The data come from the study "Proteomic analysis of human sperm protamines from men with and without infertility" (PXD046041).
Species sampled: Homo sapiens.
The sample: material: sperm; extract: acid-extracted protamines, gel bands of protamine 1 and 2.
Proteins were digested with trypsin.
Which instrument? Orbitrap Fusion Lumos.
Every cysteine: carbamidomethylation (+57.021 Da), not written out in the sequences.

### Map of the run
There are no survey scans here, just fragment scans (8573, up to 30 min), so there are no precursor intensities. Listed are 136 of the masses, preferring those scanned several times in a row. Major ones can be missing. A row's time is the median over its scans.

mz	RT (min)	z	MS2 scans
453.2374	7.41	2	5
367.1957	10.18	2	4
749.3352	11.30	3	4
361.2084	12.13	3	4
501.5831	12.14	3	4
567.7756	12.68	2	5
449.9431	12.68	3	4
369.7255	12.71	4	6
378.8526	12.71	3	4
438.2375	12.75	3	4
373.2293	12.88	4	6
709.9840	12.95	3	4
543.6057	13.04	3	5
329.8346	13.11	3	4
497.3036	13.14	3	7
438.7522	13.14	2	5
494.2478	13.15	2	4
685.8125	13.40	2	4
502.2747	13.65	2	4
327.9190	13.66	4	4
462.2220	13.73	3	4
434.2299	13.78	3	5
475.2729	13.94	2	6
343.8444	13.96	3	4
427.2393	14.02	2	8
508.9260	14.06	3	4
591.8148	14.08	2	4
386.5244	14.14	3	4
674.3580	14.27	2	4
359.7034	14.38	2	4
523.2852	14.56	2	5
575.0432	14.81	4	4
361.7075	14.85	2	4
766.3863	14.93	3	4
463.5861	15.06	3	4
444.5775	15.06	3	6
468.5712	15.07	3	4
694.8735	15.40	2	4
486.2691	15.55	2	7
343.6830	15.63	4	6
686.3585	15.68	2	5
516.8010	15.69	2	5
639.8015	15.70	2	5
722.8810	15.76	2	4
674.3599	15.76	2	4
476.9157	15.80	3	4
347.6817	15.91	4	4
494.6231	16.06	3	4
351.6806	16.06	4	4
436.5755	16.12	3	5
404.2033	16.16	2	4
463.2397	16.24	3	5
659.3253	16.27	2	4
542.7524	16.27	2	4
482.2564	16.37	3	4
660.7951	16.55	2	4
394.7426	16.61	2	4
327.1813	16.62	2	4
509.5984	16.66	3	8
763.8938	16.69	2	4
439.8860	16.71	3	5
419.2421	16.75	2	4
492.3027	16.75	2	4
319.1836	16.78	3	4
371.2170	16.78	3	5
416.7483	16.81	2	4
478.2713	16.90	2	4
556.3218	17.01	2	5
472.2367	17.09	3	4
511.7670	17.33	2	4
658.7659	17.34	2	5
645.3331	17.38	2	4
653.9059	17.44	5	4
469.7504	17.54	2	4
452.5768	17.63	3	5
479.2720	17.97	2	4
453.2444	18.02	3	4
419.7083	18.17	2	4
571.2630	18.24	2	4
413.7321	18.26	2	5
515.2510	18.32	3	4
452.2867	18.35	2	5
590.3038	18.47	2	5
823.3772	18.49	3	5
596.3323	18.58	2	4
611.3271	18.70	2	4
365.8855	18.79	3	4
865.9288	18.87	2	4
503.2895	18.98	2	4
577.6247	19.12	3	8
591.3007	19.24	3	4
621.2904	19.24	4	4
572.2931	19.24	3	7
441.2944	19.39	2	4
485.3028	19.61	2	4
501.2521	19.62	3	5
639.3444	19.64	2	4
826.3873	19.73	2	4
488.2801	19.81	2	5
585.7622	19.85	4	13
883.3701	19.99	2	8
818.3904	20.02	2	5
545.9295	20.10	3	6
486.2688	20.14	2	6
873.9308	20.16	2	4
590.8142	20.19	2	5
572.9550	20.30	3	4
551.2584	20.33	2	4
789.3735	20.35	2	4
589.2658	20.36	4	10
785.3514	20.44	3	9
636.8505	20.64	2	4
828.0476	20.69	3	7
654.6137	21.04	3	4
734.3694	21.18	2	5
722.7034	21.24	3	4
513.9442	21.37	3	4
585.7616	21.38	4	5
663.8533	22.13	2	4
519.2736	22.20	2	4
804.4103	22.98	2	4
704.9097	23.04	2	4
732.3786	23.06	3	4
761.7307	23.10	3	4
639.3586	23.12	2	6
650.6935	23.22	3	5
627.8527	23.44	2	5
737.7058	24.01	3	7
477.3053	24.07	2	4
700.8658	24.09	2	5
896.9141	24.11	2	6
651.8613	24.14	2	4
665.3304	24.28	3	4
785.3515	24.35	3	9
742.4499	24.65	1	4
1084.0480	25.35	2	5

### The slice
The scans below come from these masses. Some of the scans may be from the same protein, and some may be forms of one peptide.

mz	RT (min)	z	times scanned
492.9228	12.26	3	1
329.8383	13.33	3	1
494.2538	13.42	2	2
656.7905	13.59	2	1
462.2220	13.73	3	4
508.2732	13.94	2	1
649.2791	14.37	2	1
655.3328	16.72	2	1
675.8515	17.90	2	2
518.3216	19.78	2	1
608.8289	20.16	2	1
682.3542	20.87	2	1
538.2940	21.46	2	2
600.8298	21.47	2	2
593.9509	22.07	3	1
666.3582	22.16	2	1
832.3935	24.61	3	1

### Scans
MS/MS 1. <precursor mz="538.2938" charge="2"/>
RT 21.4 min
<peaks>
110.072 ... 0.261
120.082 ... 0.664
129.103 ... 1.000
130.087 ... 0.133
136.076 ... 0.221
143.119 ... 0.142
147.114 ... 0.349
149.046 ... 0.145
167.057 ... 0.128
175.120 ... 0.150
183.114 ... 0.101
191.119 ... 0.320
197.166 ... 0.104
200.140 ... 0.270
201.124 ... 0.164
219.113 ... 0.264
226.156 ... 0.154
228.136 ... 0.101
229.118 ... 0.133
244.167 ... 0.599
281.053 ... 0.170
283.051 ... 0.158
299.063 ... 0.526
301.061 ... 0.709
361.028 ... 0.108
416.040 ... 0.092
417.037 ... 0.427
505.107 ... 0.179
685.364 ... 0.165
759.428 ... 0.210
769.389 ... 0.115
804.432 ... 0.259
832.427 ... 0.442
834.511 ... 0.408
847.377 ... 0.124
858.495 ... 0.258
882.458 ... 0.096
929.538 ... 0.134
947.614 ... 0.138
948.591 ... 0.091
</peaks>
Peak identities: none made
Likeliest peptide: unidentified

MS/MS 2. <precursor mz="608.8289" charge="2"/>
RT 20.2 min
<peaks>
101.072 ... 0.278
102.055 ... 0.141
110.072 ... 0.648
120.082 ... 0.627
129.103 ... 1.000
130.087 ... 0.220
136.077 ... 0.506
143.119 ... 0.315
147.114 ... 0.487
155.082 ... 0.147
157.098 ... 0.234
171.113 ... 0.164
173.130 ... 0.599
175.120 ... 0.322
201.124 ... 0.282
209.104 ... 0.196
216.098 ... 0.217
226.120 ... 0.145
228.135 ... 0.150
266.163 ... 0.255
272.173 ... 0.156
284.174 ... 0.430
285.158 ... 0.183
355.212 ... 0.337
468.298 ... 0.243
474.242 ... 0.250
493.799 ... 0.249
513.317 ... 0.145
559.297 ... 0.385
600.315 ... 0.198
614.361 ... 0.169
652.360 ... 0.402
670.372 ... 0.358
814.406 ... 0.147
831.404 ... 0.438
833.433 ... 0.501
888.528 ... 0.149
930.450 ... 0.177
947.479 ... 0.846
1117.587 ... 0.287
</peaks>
Peak identities:
147.114: y1
284.174: y2
355.212: y3
468.298: y4
670.372: y5
833.433: y6
947.479: y7
474.242: y7 2+
1117.587: y9
559.297: y9 2+
157.098: b2
130.087: y1-NH3
266.163: y2-H2O
930.450: y7-NH3
129.103: a2
600.315: p-NH3 2+
143.119: internal-GI-CO
171.113: internal-GI
209.104: internal-AH
228.135: internal-IN
285.158: internal-GIN
110.072: immonium H
136.077: immonium Y
Likeliest peptide: VGINYW[Oxidation]LAHK
Probability: 90%
From: Alpha-lactalbumin (LALBA, P00711, Bos taurus), a common contaminant

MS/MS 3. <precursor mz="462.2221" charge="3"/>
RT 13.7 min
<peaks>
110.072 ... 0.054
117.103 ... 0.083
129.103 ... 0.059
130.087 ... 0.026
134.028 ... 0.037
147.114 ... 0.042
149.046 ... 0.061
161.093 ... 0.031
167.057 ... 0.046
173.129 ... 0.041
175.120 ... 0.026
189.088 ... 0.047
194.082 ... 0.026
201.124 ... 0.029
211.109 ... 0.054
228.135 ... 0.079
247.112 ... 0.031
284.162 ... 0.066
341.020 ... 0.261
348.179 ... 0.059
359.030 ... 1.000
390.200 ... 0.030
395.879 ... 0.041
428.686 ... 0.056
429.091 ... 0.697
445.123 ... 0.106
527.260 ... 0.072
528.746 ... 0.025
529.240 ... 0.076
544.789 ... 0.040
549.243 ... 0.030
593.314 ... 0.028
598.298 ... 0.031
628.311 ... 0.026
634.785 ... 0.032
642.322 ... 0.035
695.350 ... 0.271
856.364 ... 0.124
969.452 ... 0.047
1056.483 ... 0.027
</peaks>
Peak identities:
175.120: y1
856.364: y6
428.686: y6 2+
1056.483: y8
528.746: y8 2+
Likeliest peptide: TQVTVQYM[Oxidation]QDR
Probability: 90%
From: S-adenosylmethionine synthase isoform type-2 (MAT2A, P31153)
Probably co-isolated: VQTSLCPAHQDK (3+, m/z 461.89): y1 147.114, b2 228.135, y3 390.200, y4 527.260, y5 598.298, y6 695.350

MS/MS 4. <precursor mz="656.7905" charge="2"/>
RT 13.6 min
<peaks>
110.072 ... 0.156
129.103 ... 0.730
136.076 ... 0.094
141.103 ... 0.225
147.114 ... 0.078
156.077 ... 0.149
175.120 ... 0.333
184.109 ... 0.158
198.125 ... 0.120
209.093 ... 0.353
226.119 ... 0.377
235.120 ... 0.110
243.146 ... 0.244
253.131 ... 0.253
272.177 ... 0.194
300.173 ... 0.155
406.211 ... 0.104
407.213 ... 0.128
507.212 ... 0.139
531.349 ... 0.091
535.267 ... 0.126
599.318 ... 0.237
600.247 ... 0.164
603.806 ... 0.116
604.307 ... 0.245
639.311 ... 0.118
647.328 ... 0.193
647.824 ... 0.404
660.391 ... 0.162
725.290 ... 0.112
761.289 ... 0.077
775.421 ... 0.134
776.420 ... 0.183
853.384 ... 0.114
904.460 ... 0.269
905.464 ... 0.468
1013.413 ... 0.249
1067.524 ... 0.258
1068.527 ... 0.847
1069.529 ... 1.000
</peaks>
Peak identities:
156.077: y1
253.131: y2
725.290: y6
853.384: y7
1013.413: y8
507.212: y8 2+
600.247: y9 2+
300.173: b2
235.120: y2-H2O
272.177: a2
110.072: immonium H
Likeliest peptide: IWCKDDQNPH
Probability: 99%
From: Alpha-lactalbumin (LALBA, P00711, Bos taurus), a common contaminant

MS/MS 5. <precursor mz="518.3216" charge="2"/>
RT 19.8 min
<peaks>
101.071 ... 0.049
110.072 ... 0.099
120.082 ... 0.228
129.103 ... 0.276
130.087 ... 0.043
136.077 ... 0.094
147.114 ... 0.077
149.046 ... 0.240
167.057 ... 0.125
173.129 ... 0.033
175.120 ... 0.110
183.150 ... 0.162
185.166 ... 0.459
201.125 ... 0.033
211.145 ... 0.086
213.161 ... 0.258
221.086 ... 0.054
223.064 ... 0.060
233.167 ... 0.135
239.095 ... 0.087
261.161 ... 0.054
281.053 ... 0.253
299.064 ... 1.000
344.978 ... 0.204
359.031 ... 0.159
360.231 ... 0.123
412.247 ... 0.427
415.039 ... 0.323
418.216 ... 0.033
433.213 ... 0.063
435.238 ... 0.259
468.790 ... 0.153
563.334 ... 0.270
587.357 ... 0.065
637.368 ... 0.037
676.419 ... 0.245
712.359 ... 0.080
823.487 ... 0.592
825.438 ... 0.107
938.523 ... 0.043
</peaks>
Peak identities:
175.120: y1
435.238: y3
563.334: y4
676.419: y5
823.487: y6
412.247: y6 2+
468.790: y7 2+
213.161: b2
360.231: b3
185.166: a2
233.167: internal-IF-CO
261.161: internal-IF
120.082: immonium F
136.077: immonium Y
Likeliest peptide: VIFIKPYR
Probability: 99%
From: TP53-target gene 5 protein (TP53TG5, Q9Y2B4)

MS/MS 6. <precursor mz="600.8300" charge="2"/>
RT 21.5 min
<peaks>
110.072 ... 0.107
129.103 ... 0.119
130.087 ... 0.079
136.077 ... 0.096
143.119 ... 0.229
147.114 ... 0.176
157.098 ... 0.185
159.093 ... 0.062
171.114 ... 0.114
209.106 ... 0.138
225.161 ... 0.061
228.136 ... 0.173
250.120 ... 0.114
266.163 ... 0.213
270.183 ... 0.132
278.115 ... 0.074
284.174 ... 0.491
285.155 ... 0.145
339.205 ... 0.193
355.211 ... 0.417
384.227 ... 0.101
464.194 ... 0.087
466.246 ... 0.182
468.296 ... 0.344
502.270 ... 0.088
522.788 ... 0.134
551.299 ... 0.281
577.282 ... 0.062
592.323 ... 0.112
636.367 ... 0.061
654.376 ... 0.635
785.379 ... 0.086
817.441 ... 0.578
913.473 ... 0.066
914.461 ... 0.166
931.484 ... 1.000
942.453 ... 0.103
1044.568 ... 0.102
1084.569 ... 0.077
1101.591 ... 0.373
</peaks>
Against scan 2, the neutral mass is about 16.00 Da lighter. Shared peaks include that scan's b2, y1, y2, y3 and y4. Moved by the same mass, divided by the ion's charge: that scan's y5 to 654.376, y6 to 817.441, y7 to 931.484, y7 2+ to 466.246, y9 to 1101.591.
Peak identities:
147.114: y1
284.174: y2
355.211: y3
468.296: y4
654.376: y5
817.441: y6
931.484: y7
466.246: y7 2+
1044.568: y8
522.788: y8 2+
1101.591: y9
551.299: y9 2+
157.098: b2
270.183: b3
384.227: b4
130.087: y1-NH3
266.163: y2-H2O
914.461: y7-NH3
1084.569: y9-NH3
129.103: a2
592.323: p-NH3 2+
143.119: internal-GI-CO
171.114: internal-GI
209.106: internal-AH
228.136: internal-IN
250.120: internal-NY-CO
278.115: internal-NY
464.194: internal-NYW
577.282: internal-INYW
110.072: immonium H
136.077: immonium Y
159.093: immonium W
Likeliest peptide: VGINYWLAHK
Probability: 99%
From: Alpha-lactalbumin (LALBA, P00711, Bos taurus), a common contaminant

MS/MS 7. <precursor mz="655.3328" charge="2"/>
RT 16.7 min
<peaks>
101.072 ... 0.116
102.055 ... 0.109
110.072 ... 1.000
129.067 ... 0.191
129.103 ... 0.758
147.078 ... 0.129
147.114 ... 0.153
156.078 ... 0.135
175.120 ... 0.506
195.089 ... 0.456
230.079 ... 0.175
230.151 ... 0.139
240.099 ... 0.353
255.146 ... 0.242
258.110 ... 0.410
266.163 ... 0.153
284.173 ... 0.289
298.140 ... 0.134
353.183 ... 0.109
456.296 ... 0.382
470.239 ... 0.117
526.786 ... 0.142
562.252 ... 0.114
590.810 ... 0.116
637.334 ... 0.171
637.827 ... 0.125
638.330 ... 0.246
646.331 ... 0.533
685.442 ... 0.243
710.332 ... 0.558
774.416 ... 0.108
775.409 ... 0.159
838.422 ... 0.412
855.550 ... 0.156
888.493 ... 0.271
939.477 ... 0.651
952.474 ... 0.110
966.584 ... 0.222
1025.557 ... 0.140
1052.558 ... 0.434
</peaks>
Peak identities:
175.120: y1
710.332: y5
838.422: y6
939.477: y7
470.239: y7 2+
1052.558: y8
526.786: y8 2+
590.810: y9 2+
258.110: b2
240.099: b2-H2O
353.183: b3-H2O
102.055: a1
646.331: p-H2O 2+
230.151: internal-TK
101.072: immonium Q
Likeliest peptide: EQLTKCEVFR
Probability: 99%
From: Alpha-lactalbumin (LALBA, P00711, Bos taurus), a common contaminant

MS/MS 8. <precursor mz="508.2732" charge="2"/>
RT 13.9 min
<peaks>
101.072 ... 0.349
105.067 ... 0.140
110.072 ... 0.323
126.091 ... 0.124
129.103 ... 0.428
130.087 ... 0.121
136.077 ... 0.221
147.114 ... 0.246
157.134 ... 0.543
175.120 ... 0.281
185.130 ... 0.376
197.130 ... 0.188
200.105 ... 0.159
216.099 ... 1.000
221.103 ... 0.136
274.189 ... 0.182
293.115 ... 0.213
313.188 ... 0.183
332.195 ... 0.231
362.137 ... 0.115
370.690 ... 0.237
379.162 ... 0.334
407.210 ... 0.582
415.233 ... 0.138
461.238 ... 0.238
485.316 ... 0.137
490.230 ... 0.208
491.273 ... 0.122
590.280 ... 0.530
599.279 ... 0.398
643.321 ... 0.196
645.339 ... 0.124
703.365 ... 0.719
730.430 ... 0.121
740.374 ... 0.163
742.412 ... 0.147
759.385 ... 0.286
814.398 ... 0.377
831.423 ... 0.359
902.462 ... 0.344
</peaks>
Peak identities:
147.114: y1
332.195: y3
461.238: y4
590.280: y5
703.365: y6
831.423: y7
902.462: y8
185.130: b2
313.188: b3
129.103: y1-H2O
130.087: y1-NH3
814.398: y7-NH3
407.210: y7-H2O 2+
157.134: a2
200.105: internal-AQ
101.072: immonium Q
Likeliest peptide: LAQLEENAK
Probability: 99%
From: Calcium-binding tyrosine phosphorylation-regulated protein (CABYR, O75952)

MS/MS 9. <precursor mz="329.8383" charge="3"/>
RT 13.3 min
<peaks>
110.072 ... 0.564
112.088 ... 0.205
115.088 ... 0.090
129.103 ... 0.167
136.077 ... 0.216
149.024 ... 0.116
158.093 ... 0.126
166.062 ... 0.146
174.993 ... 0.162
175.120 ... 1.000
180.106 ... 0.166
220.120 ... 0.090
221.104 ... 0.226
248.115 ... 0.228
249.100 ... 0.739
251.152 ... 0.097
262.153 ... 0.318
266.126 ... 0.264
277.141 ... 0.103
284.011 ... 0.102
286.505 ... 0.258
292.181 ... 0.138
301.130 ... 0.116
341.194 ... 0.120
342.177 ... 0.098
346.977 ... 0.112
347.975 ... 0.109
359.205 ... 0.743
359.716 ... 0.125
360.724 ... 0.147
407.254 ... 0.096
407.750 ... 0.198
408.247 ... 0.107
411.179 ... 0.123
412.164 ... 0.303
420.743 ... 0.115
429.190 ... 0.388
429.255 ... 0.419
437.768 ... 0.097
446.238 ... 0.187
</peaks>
Peak identities:
175.120: y1
262.153: y2
359.205: y3
180.106: y3 2+
446.238: y4
266.126: b2
429.190: b3
158.093: y1-NH3
341.194: y3-H2O
342.177: y3-NH3
248.115: b2-H2O
249.100: b2-NH3
411.179: b3-H2O
412.164: b3-NH3
301.130: internal-HY
110.072: immonium H
112.088: immonium R-NH3
136.077: immonium Y
Likeliest peptide: QHYLSPSR
Probability: 99%
From: Epididymal secretory protein E3-beta (EDDM3B, P56851)

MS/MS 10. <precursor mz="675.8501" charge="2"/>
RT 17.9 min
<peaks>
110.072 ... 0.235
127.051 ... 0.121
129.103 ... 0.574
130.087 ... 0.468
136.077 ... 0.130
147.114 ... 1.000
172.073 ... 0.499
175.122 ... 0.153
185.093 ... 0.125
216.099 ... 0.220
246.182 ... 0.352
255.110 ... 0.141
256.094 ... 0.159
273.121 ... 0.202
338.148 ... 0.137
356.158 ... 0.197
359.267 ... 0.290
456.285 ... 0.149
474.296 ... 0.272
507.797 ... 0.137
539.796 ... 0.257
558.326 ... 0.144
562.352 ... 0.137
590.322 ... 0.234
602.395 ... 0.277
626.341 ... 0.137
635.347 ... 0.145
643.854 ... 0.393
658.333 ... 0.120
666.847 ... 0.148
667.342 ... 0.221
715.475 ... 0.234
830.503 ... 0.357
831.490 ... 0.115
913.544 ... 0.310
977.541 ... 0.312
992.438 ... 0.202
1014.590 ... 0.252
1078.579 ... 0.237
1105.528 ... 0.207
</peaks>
Peak identities:
147.114: y1
246.182: y2
359.267: y3
474.296: y4
602.395: y5
715.475: y6
830.503: y7
977.541: y8
1078.579: y9
539.796: y9 2+
590.322: y10 2+
172.073: b2
273.121: b3
992.438: b9
1105.528: b10
129.103: y1-H2O
130.087: y1-NH3
456.285: y4-H2O
913.544: y8-CH4SO
1014.590: y9-CH4SO
507.797: y9-CH4SO 2+
558.326: y10-CH4SO 2+
255.110: b3-H2O
256.094: b3-NH3
356.158: b4-H2O
643.854: p-CH4SO 2+
666.847: p-H2O 2+
667.342: p-NH3 2+
216.099: internal-NT
Likeliest peptide: GNTTM[Oxidation]DIKDLVK
Probability: 99%
From: Calcium-binding tyrosine phosphorylation-regulated protein (CABYR, O75952)

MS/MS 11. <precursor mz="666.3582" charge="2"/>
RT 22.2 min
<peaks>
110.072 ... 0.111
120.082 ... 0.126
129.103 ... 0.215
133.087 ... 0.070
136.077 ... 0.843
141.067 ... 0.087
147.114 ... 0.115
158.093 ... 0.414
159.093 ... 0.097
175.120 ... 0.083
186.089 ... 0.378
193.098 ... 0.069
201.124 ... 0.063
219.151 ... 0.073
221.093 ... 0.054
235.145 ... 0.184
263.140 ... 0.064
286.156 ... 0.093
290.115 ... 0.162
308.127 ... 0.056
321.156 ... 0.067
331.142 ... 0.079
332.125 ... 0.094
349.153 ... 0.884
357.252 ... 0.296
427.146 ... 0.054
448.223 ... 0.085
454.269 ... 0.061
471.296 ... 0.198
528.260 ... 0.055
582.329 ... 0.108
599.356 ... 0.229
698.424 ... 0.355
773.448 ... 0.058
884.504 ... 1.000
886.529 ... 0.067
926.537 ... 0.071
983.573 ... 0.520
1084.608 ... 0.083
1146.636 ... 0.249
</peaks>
Peak identities:
147.114: y1
357.252: y3
471.296: y4
599.356: y5
698.424: y6
884.504: y7
983.573: y8
1146.636: y9
186.089: b2
349.153: b3
448.223: b4
129.103: y1-H2O
454.269: y4-NH3
582.329: y5-NH3
331.142: b3-H2O
332.125: b3-NH3
158.093: a2
321.156: a3
235.145: internal-YV-CO
263.140: internal-YV
286.156: internal-VW
528.260: internal-WVQN
136.077: immonium Y
159.093: immonium W
Likeliest peptide: NAYVWVQNPLK
Probability: 99%
From: Epididymal secretory protein E3-beta (EDDM3B, P56851)

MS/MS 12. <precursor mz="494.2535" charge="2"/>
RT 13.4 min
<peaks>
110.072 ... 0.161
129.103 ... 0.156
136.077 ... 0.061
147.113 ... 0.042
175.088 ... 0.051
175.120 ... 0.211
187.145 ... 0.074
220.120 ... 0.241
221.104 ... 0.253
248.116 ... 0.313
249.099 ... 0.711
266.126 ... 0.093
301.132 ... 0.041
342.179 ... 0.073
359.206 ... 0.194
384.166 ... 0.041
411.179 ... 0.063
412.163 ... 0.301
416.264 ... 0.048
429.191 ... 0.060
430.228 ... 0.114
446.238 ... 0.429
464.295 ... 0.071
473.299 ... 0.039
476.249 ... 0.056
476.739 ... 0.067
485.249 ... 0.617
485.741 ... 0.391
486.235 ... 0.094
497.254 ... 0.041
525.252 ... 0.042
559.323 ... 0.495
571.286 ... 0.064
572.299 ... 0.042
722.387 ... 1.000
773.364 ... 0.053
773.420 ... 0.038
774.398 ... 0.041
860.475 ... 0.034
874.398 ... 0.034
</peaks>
The same neutral mass as scan 9, in a different charge state and at about the same time. The peaks in common include that scan's b2, b3, y1, y3 and y4.
Peak identities:
175.120: y1
359.206: y3
446.238: y4
559.323: y5
722.387: y6
430.228: y7 2+
266.126: b2
429.191: b3
342.179: y3-NH3
248.116: b2-H2O
249.099: b2-NH3
411.179: b3-H2O
412.163: b3-NH3
525.252: b4-NH3
485.249: p-H2O 2+
485.741: p-NH3 2+
301.132: internal-HY
110.072: immonium H
136.077: immonium Y
Likeliest peptide: QHYLSPSR
Probability: 99%
From: Epididymal secretory protein E3-beta (EDDM3B, P56851)

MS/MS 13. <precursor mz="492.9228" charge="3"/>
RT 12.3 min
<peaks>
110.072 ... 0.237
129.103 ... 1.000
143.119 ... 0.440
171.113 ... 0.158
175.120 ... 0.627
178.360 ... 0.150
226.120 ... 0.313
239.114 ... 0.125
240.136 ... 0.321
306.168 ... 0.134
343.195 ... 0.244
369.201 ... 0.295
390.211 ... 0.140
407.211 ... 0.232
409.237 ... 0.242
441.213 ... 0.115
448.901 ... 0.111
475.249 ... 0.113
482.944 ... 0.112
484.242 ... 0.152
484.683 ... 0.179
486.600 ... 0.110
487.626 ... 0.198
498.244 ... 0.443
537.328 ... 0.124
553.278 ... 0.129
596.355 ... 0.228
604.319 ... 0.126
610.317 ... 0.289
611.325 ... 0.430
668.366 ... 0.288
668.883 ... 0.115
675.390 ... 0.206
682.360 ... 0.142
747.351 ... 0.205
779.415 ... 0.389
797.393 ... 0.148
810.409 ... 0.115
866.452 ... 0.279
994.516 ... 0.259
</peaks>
Peak identities:
175.120: y1
369.201: y3
498.244: y4
306.168: y5 2+
682.360: y6
779.415: y7
390.211: y7 2+
994.516: y9
610.317: y11 2+
407.211: y11 3+
611.325: b5
866.452: b8
553.278: y10-NH3 2+
240.136: b2-H2O
226.120: internal-PQ
441.213: internal-PQQS
110.072: immonium H
Likeliest peptide: EKPQQSPAIEHGR
Probability: 99%
From: Myeloid leukemia factor 1 (MLF1, P58340)

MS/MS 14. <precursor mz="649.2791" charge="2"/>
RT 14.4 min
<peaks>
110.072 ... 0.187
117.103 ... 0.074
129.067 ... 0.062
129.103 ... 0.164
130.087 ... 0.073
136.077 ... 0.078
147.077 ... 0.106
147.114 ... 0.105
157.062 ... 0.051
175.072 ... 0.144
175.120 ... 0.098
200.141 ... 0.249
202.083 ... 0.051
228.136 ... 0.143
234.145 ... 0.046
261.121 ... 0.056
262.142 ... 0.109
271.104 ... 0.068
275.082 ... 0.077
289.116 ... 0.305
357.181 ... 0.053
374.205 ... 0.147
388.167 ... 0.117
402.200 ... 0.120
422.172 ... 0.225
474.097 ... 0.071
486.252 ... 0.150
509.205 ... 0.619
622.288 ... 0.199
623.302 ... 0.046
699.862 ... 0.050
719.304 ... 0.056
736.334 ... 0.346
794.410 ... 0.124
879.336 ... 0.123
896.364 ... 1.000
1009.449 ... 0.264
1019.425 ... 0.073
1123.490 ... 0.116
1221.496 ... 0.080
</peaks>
Peak identities:
147.114: y1
262.142: y2
422.172: y3
509.205: y4
622.288: y5
736.334: y6
896.364: y7
1009.449: y8
1123.490: y9
175.072: b2
289.116: b3
402.200: b4
129.103: y1-H2O
130.087: y1-NH3
719.304: y6-NH3
879.336: y7-NH3
157.062: b2-H2O
271.104: b3-H2O
147.077: a2
261.121: a3
374.205: a4
200.141: internal-NI-CO
202.083: internal-SN
228.136: internal-NI
275.082: internal-CN
388.167: internal-NIC
Likeliest peptide: SSNICNISCDK
Probability: 99%
From: Alpha-lactalbumin (LALBA, P00711, Bos taurus), a common contaminant

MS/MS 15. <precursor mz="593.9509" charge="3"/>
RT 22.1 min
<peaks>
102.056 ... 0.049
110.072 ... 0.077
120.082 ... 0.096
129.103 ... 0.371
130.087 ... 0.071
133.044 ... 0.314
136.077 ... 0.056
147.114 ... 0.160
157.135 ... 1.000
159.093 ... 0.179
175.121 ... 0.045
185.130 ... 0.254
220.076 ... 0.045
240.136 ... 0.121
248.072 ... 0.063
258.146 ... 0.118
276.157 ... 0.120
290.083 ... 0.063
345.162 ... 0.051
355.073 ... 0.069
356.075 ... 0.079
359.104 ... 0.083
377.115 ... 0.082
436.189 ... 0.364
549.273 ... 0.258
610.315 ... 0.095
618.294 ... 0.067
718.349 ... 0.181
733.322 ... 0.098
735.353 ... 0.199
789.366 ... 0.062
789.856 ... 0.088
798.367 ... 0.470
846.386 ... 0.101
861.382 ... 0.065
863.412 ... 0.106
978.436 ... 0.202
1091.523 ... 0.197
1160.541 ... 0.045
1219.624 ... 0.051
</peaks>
Peak identities:
147.114: y1
276.157: y2
436.189: y3
549.273: y4
735.353: y5
863.412: y6
978.436: y7
1091.523: y8
1219.624: y9
610.315: y9 2+
718.349: y11 2+
798.367: y12 2+
185.130: b2
345.162: b3
129.103: y1-H2O
130.087: y1-NH3
258.146: y2-H2O
846.386: y6-NH3
789.366: y12-H2O 2+
789.856: y12-NH3 2+
157.135: a2
220.076: internal-CS-CO
248.072: internal-CS
290.083: internal-CE
359.104: internal-CSE-H2O
377.115: internal-CSE
102.056: immonium E
133.044: immonium C(cam)
159.093: immonium W
Likeliest peptide: ALCSEKLDQWLCEK
Probability: 99%
From: Alpha-lactalbumin (LALBA, P00711, Bos taurus), a common contaminant

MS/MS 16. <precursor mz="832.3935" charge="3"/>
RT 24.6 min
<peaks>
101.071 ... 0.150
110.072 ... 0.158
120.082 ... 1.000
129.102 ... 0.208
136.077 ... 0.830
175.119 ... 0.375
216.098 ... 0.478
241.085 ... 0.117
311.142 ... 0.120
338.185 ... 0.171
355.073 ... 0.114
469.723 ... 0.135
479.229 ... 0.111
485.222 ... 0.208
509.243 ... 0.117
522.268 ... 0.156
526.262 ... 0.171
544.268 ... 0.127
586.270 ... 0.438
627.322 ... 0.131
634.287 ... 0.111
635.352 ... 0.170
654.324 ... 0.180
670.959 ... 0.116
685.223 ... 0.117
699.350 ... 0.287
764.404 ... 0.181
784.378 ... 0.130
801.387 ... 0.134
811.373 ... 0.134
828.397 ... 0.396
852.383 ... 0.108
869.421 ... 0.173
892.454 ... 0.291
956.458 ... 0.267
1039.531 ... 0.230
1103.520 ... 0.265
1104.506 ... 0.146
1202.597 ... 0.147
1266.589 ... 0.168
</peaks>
Peak identities:
175.119: y1
338.185: y2
485.222: y3
586.270: y4
699.350: y5
828.397: y6
956.458: y7
1103.520: y8
1266.589: y9
216.098: b2
627.322: b6
869.421: b8
522.268: y4-CH4SO
635.352: y5-CH4SO
764.404: y6-CH4SO
811.373: y6-NH3
892.454: y7-CH4SO
469.723: y7-H2O 2+
1039.531: y8-CH4SO
1202.597: y9-CH4SO
852.383: b8-NH3
311.142: internal-YF
526.262: internal-PSNIN
654.324: internal-PSNINQ
101.071: immonium Q
120.082: immonium F
136.077: immonium Y
Likeliest peptide: TNPSNINQFAAAYFQELTM[Oxidation]YR
Probability: 99%
From: Calcium-binding tyrosine phosphorylation-regulated protein (CABYR, O75952)

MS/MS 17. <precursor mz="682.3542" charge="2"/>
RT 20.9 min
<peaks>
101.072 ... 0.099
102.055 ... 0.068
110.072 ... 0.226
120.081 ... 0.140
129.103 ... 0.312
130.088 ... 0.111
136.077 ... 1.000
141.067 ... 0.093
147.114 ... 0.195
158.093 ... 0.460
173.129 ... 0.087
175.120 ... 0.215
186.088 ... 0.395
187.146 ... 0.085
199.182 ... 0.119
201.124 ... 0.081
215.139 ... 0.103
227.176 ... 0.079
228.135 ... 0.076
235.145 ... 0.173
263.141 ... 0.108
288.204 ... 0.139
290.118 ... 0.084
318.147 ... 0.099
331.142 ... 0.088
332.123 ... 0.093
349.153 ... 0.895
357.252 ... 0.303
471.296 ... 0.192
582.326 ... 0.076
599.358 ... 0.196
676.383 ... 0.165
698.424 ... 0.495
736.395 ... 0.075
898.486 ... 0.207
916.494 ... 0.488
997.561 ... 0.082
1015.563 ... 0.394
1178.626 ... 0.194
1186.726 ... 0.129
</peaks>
Relative to scan 11, this peptide measures about 31.99 Da heavier. The peaks in common include that scan's b2, b3, y1, y3, y4, y5 and y6. Shifted by that mass: scan 11's y7 to 916.494, y8 to 1015.563, y9 to 1178.626.
Peak identities:
147.114: y1
357.252: y3
471.296: y4
599.358: y5
698.424: y6
916.494: y7
1015.563: y8
1178.626: y9
186.088: b2
349.153: b3
129.103: y1-H2O
130.088: y1-NH3
582.326: y5-NH3
331.142: b3-H2O
332.123: b3-NH3
158.093: a2
228.135: internal-VQ
235.145: internal-YV-CO
263.141: internal-YV
318.147: internal-VW[Dioxidation]
101.072: immonium Q
136.077: immonium Y
Likeliest peptide: NAYVW[Dioxidation]VQNPLK
Probability: 90%
From: Epididymal secretory protein E3-beta (EDDM3B, P56851)

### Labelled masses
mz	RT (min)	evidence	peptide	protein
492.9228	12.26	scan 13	EKPQQSPAIEHGR	MLF1
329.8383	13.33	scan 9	QHYLSPSR	EDDM3B
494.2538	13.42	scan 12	QHYLSPSR	EDDM3B
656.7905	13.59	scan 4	IWCKDDQNPH	LALBA of Bos taurus, a contaminant
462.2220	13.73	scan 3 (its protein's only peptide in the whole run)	TQVTVQYM[Oxidation]QDR	MAT2A (rests on one peptide)
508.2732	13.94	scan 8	LAQLEENAK	CABYR
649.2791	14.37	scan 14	SSNICNISCDK	LALBA of Bos taurus, a contaminant
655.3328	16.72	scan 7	EQLTKCEVFR	LALBA of Bos taurus, a contaminant
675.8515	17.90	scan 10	GNTTM[Oxidation]DIKDLVK	CABYR
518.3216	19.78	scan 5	VIFIKPYR	TP53TG5
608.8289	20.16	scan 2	VGINYW[Oxidation]LAHK	LALBA of Bos taurus, a contaminant
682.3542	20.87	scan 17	NAYVW[Dioxidation]VQNPLK	EDDM3B
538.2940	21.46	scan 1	not assigned	-
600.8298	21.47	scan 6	VGINYWLAHK	LALBA of Bos taurus, a contaminant
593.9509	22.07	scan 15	ALCSEKLDQWLCEK	LALBA of Bos taurus, a contaminant
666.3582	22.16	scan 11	NAYVWVQNPLK	EDDM3B
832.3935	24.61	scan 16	TNPSNINQFAAAYFQELTM[Oxidation]YR	CABYR

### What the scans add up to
- Scans 2, 4, 6, 7, 14 and 15: 5 peptides of Alpha-lactalbumin (LALBA, P00711, Bos taurus), a common contaminant. These scans cover residues 20-29, 78-98 and 118-141 of its 142 residues.
- Scans 8, 10 and 16: 3 peptides of Calcium-binding tyrosine phosphorylation-regulated protein (CABYR, O75952). These scans cover residues 28-60 and 365-373 of its 493 residues.
- Scans 9, 11, 12 and 17: 2 peptides of Epididymal secretory protein E3-beta (EDDM3B, P56851). These scans cover residues 36-43 and 91-101 of its 147 residues.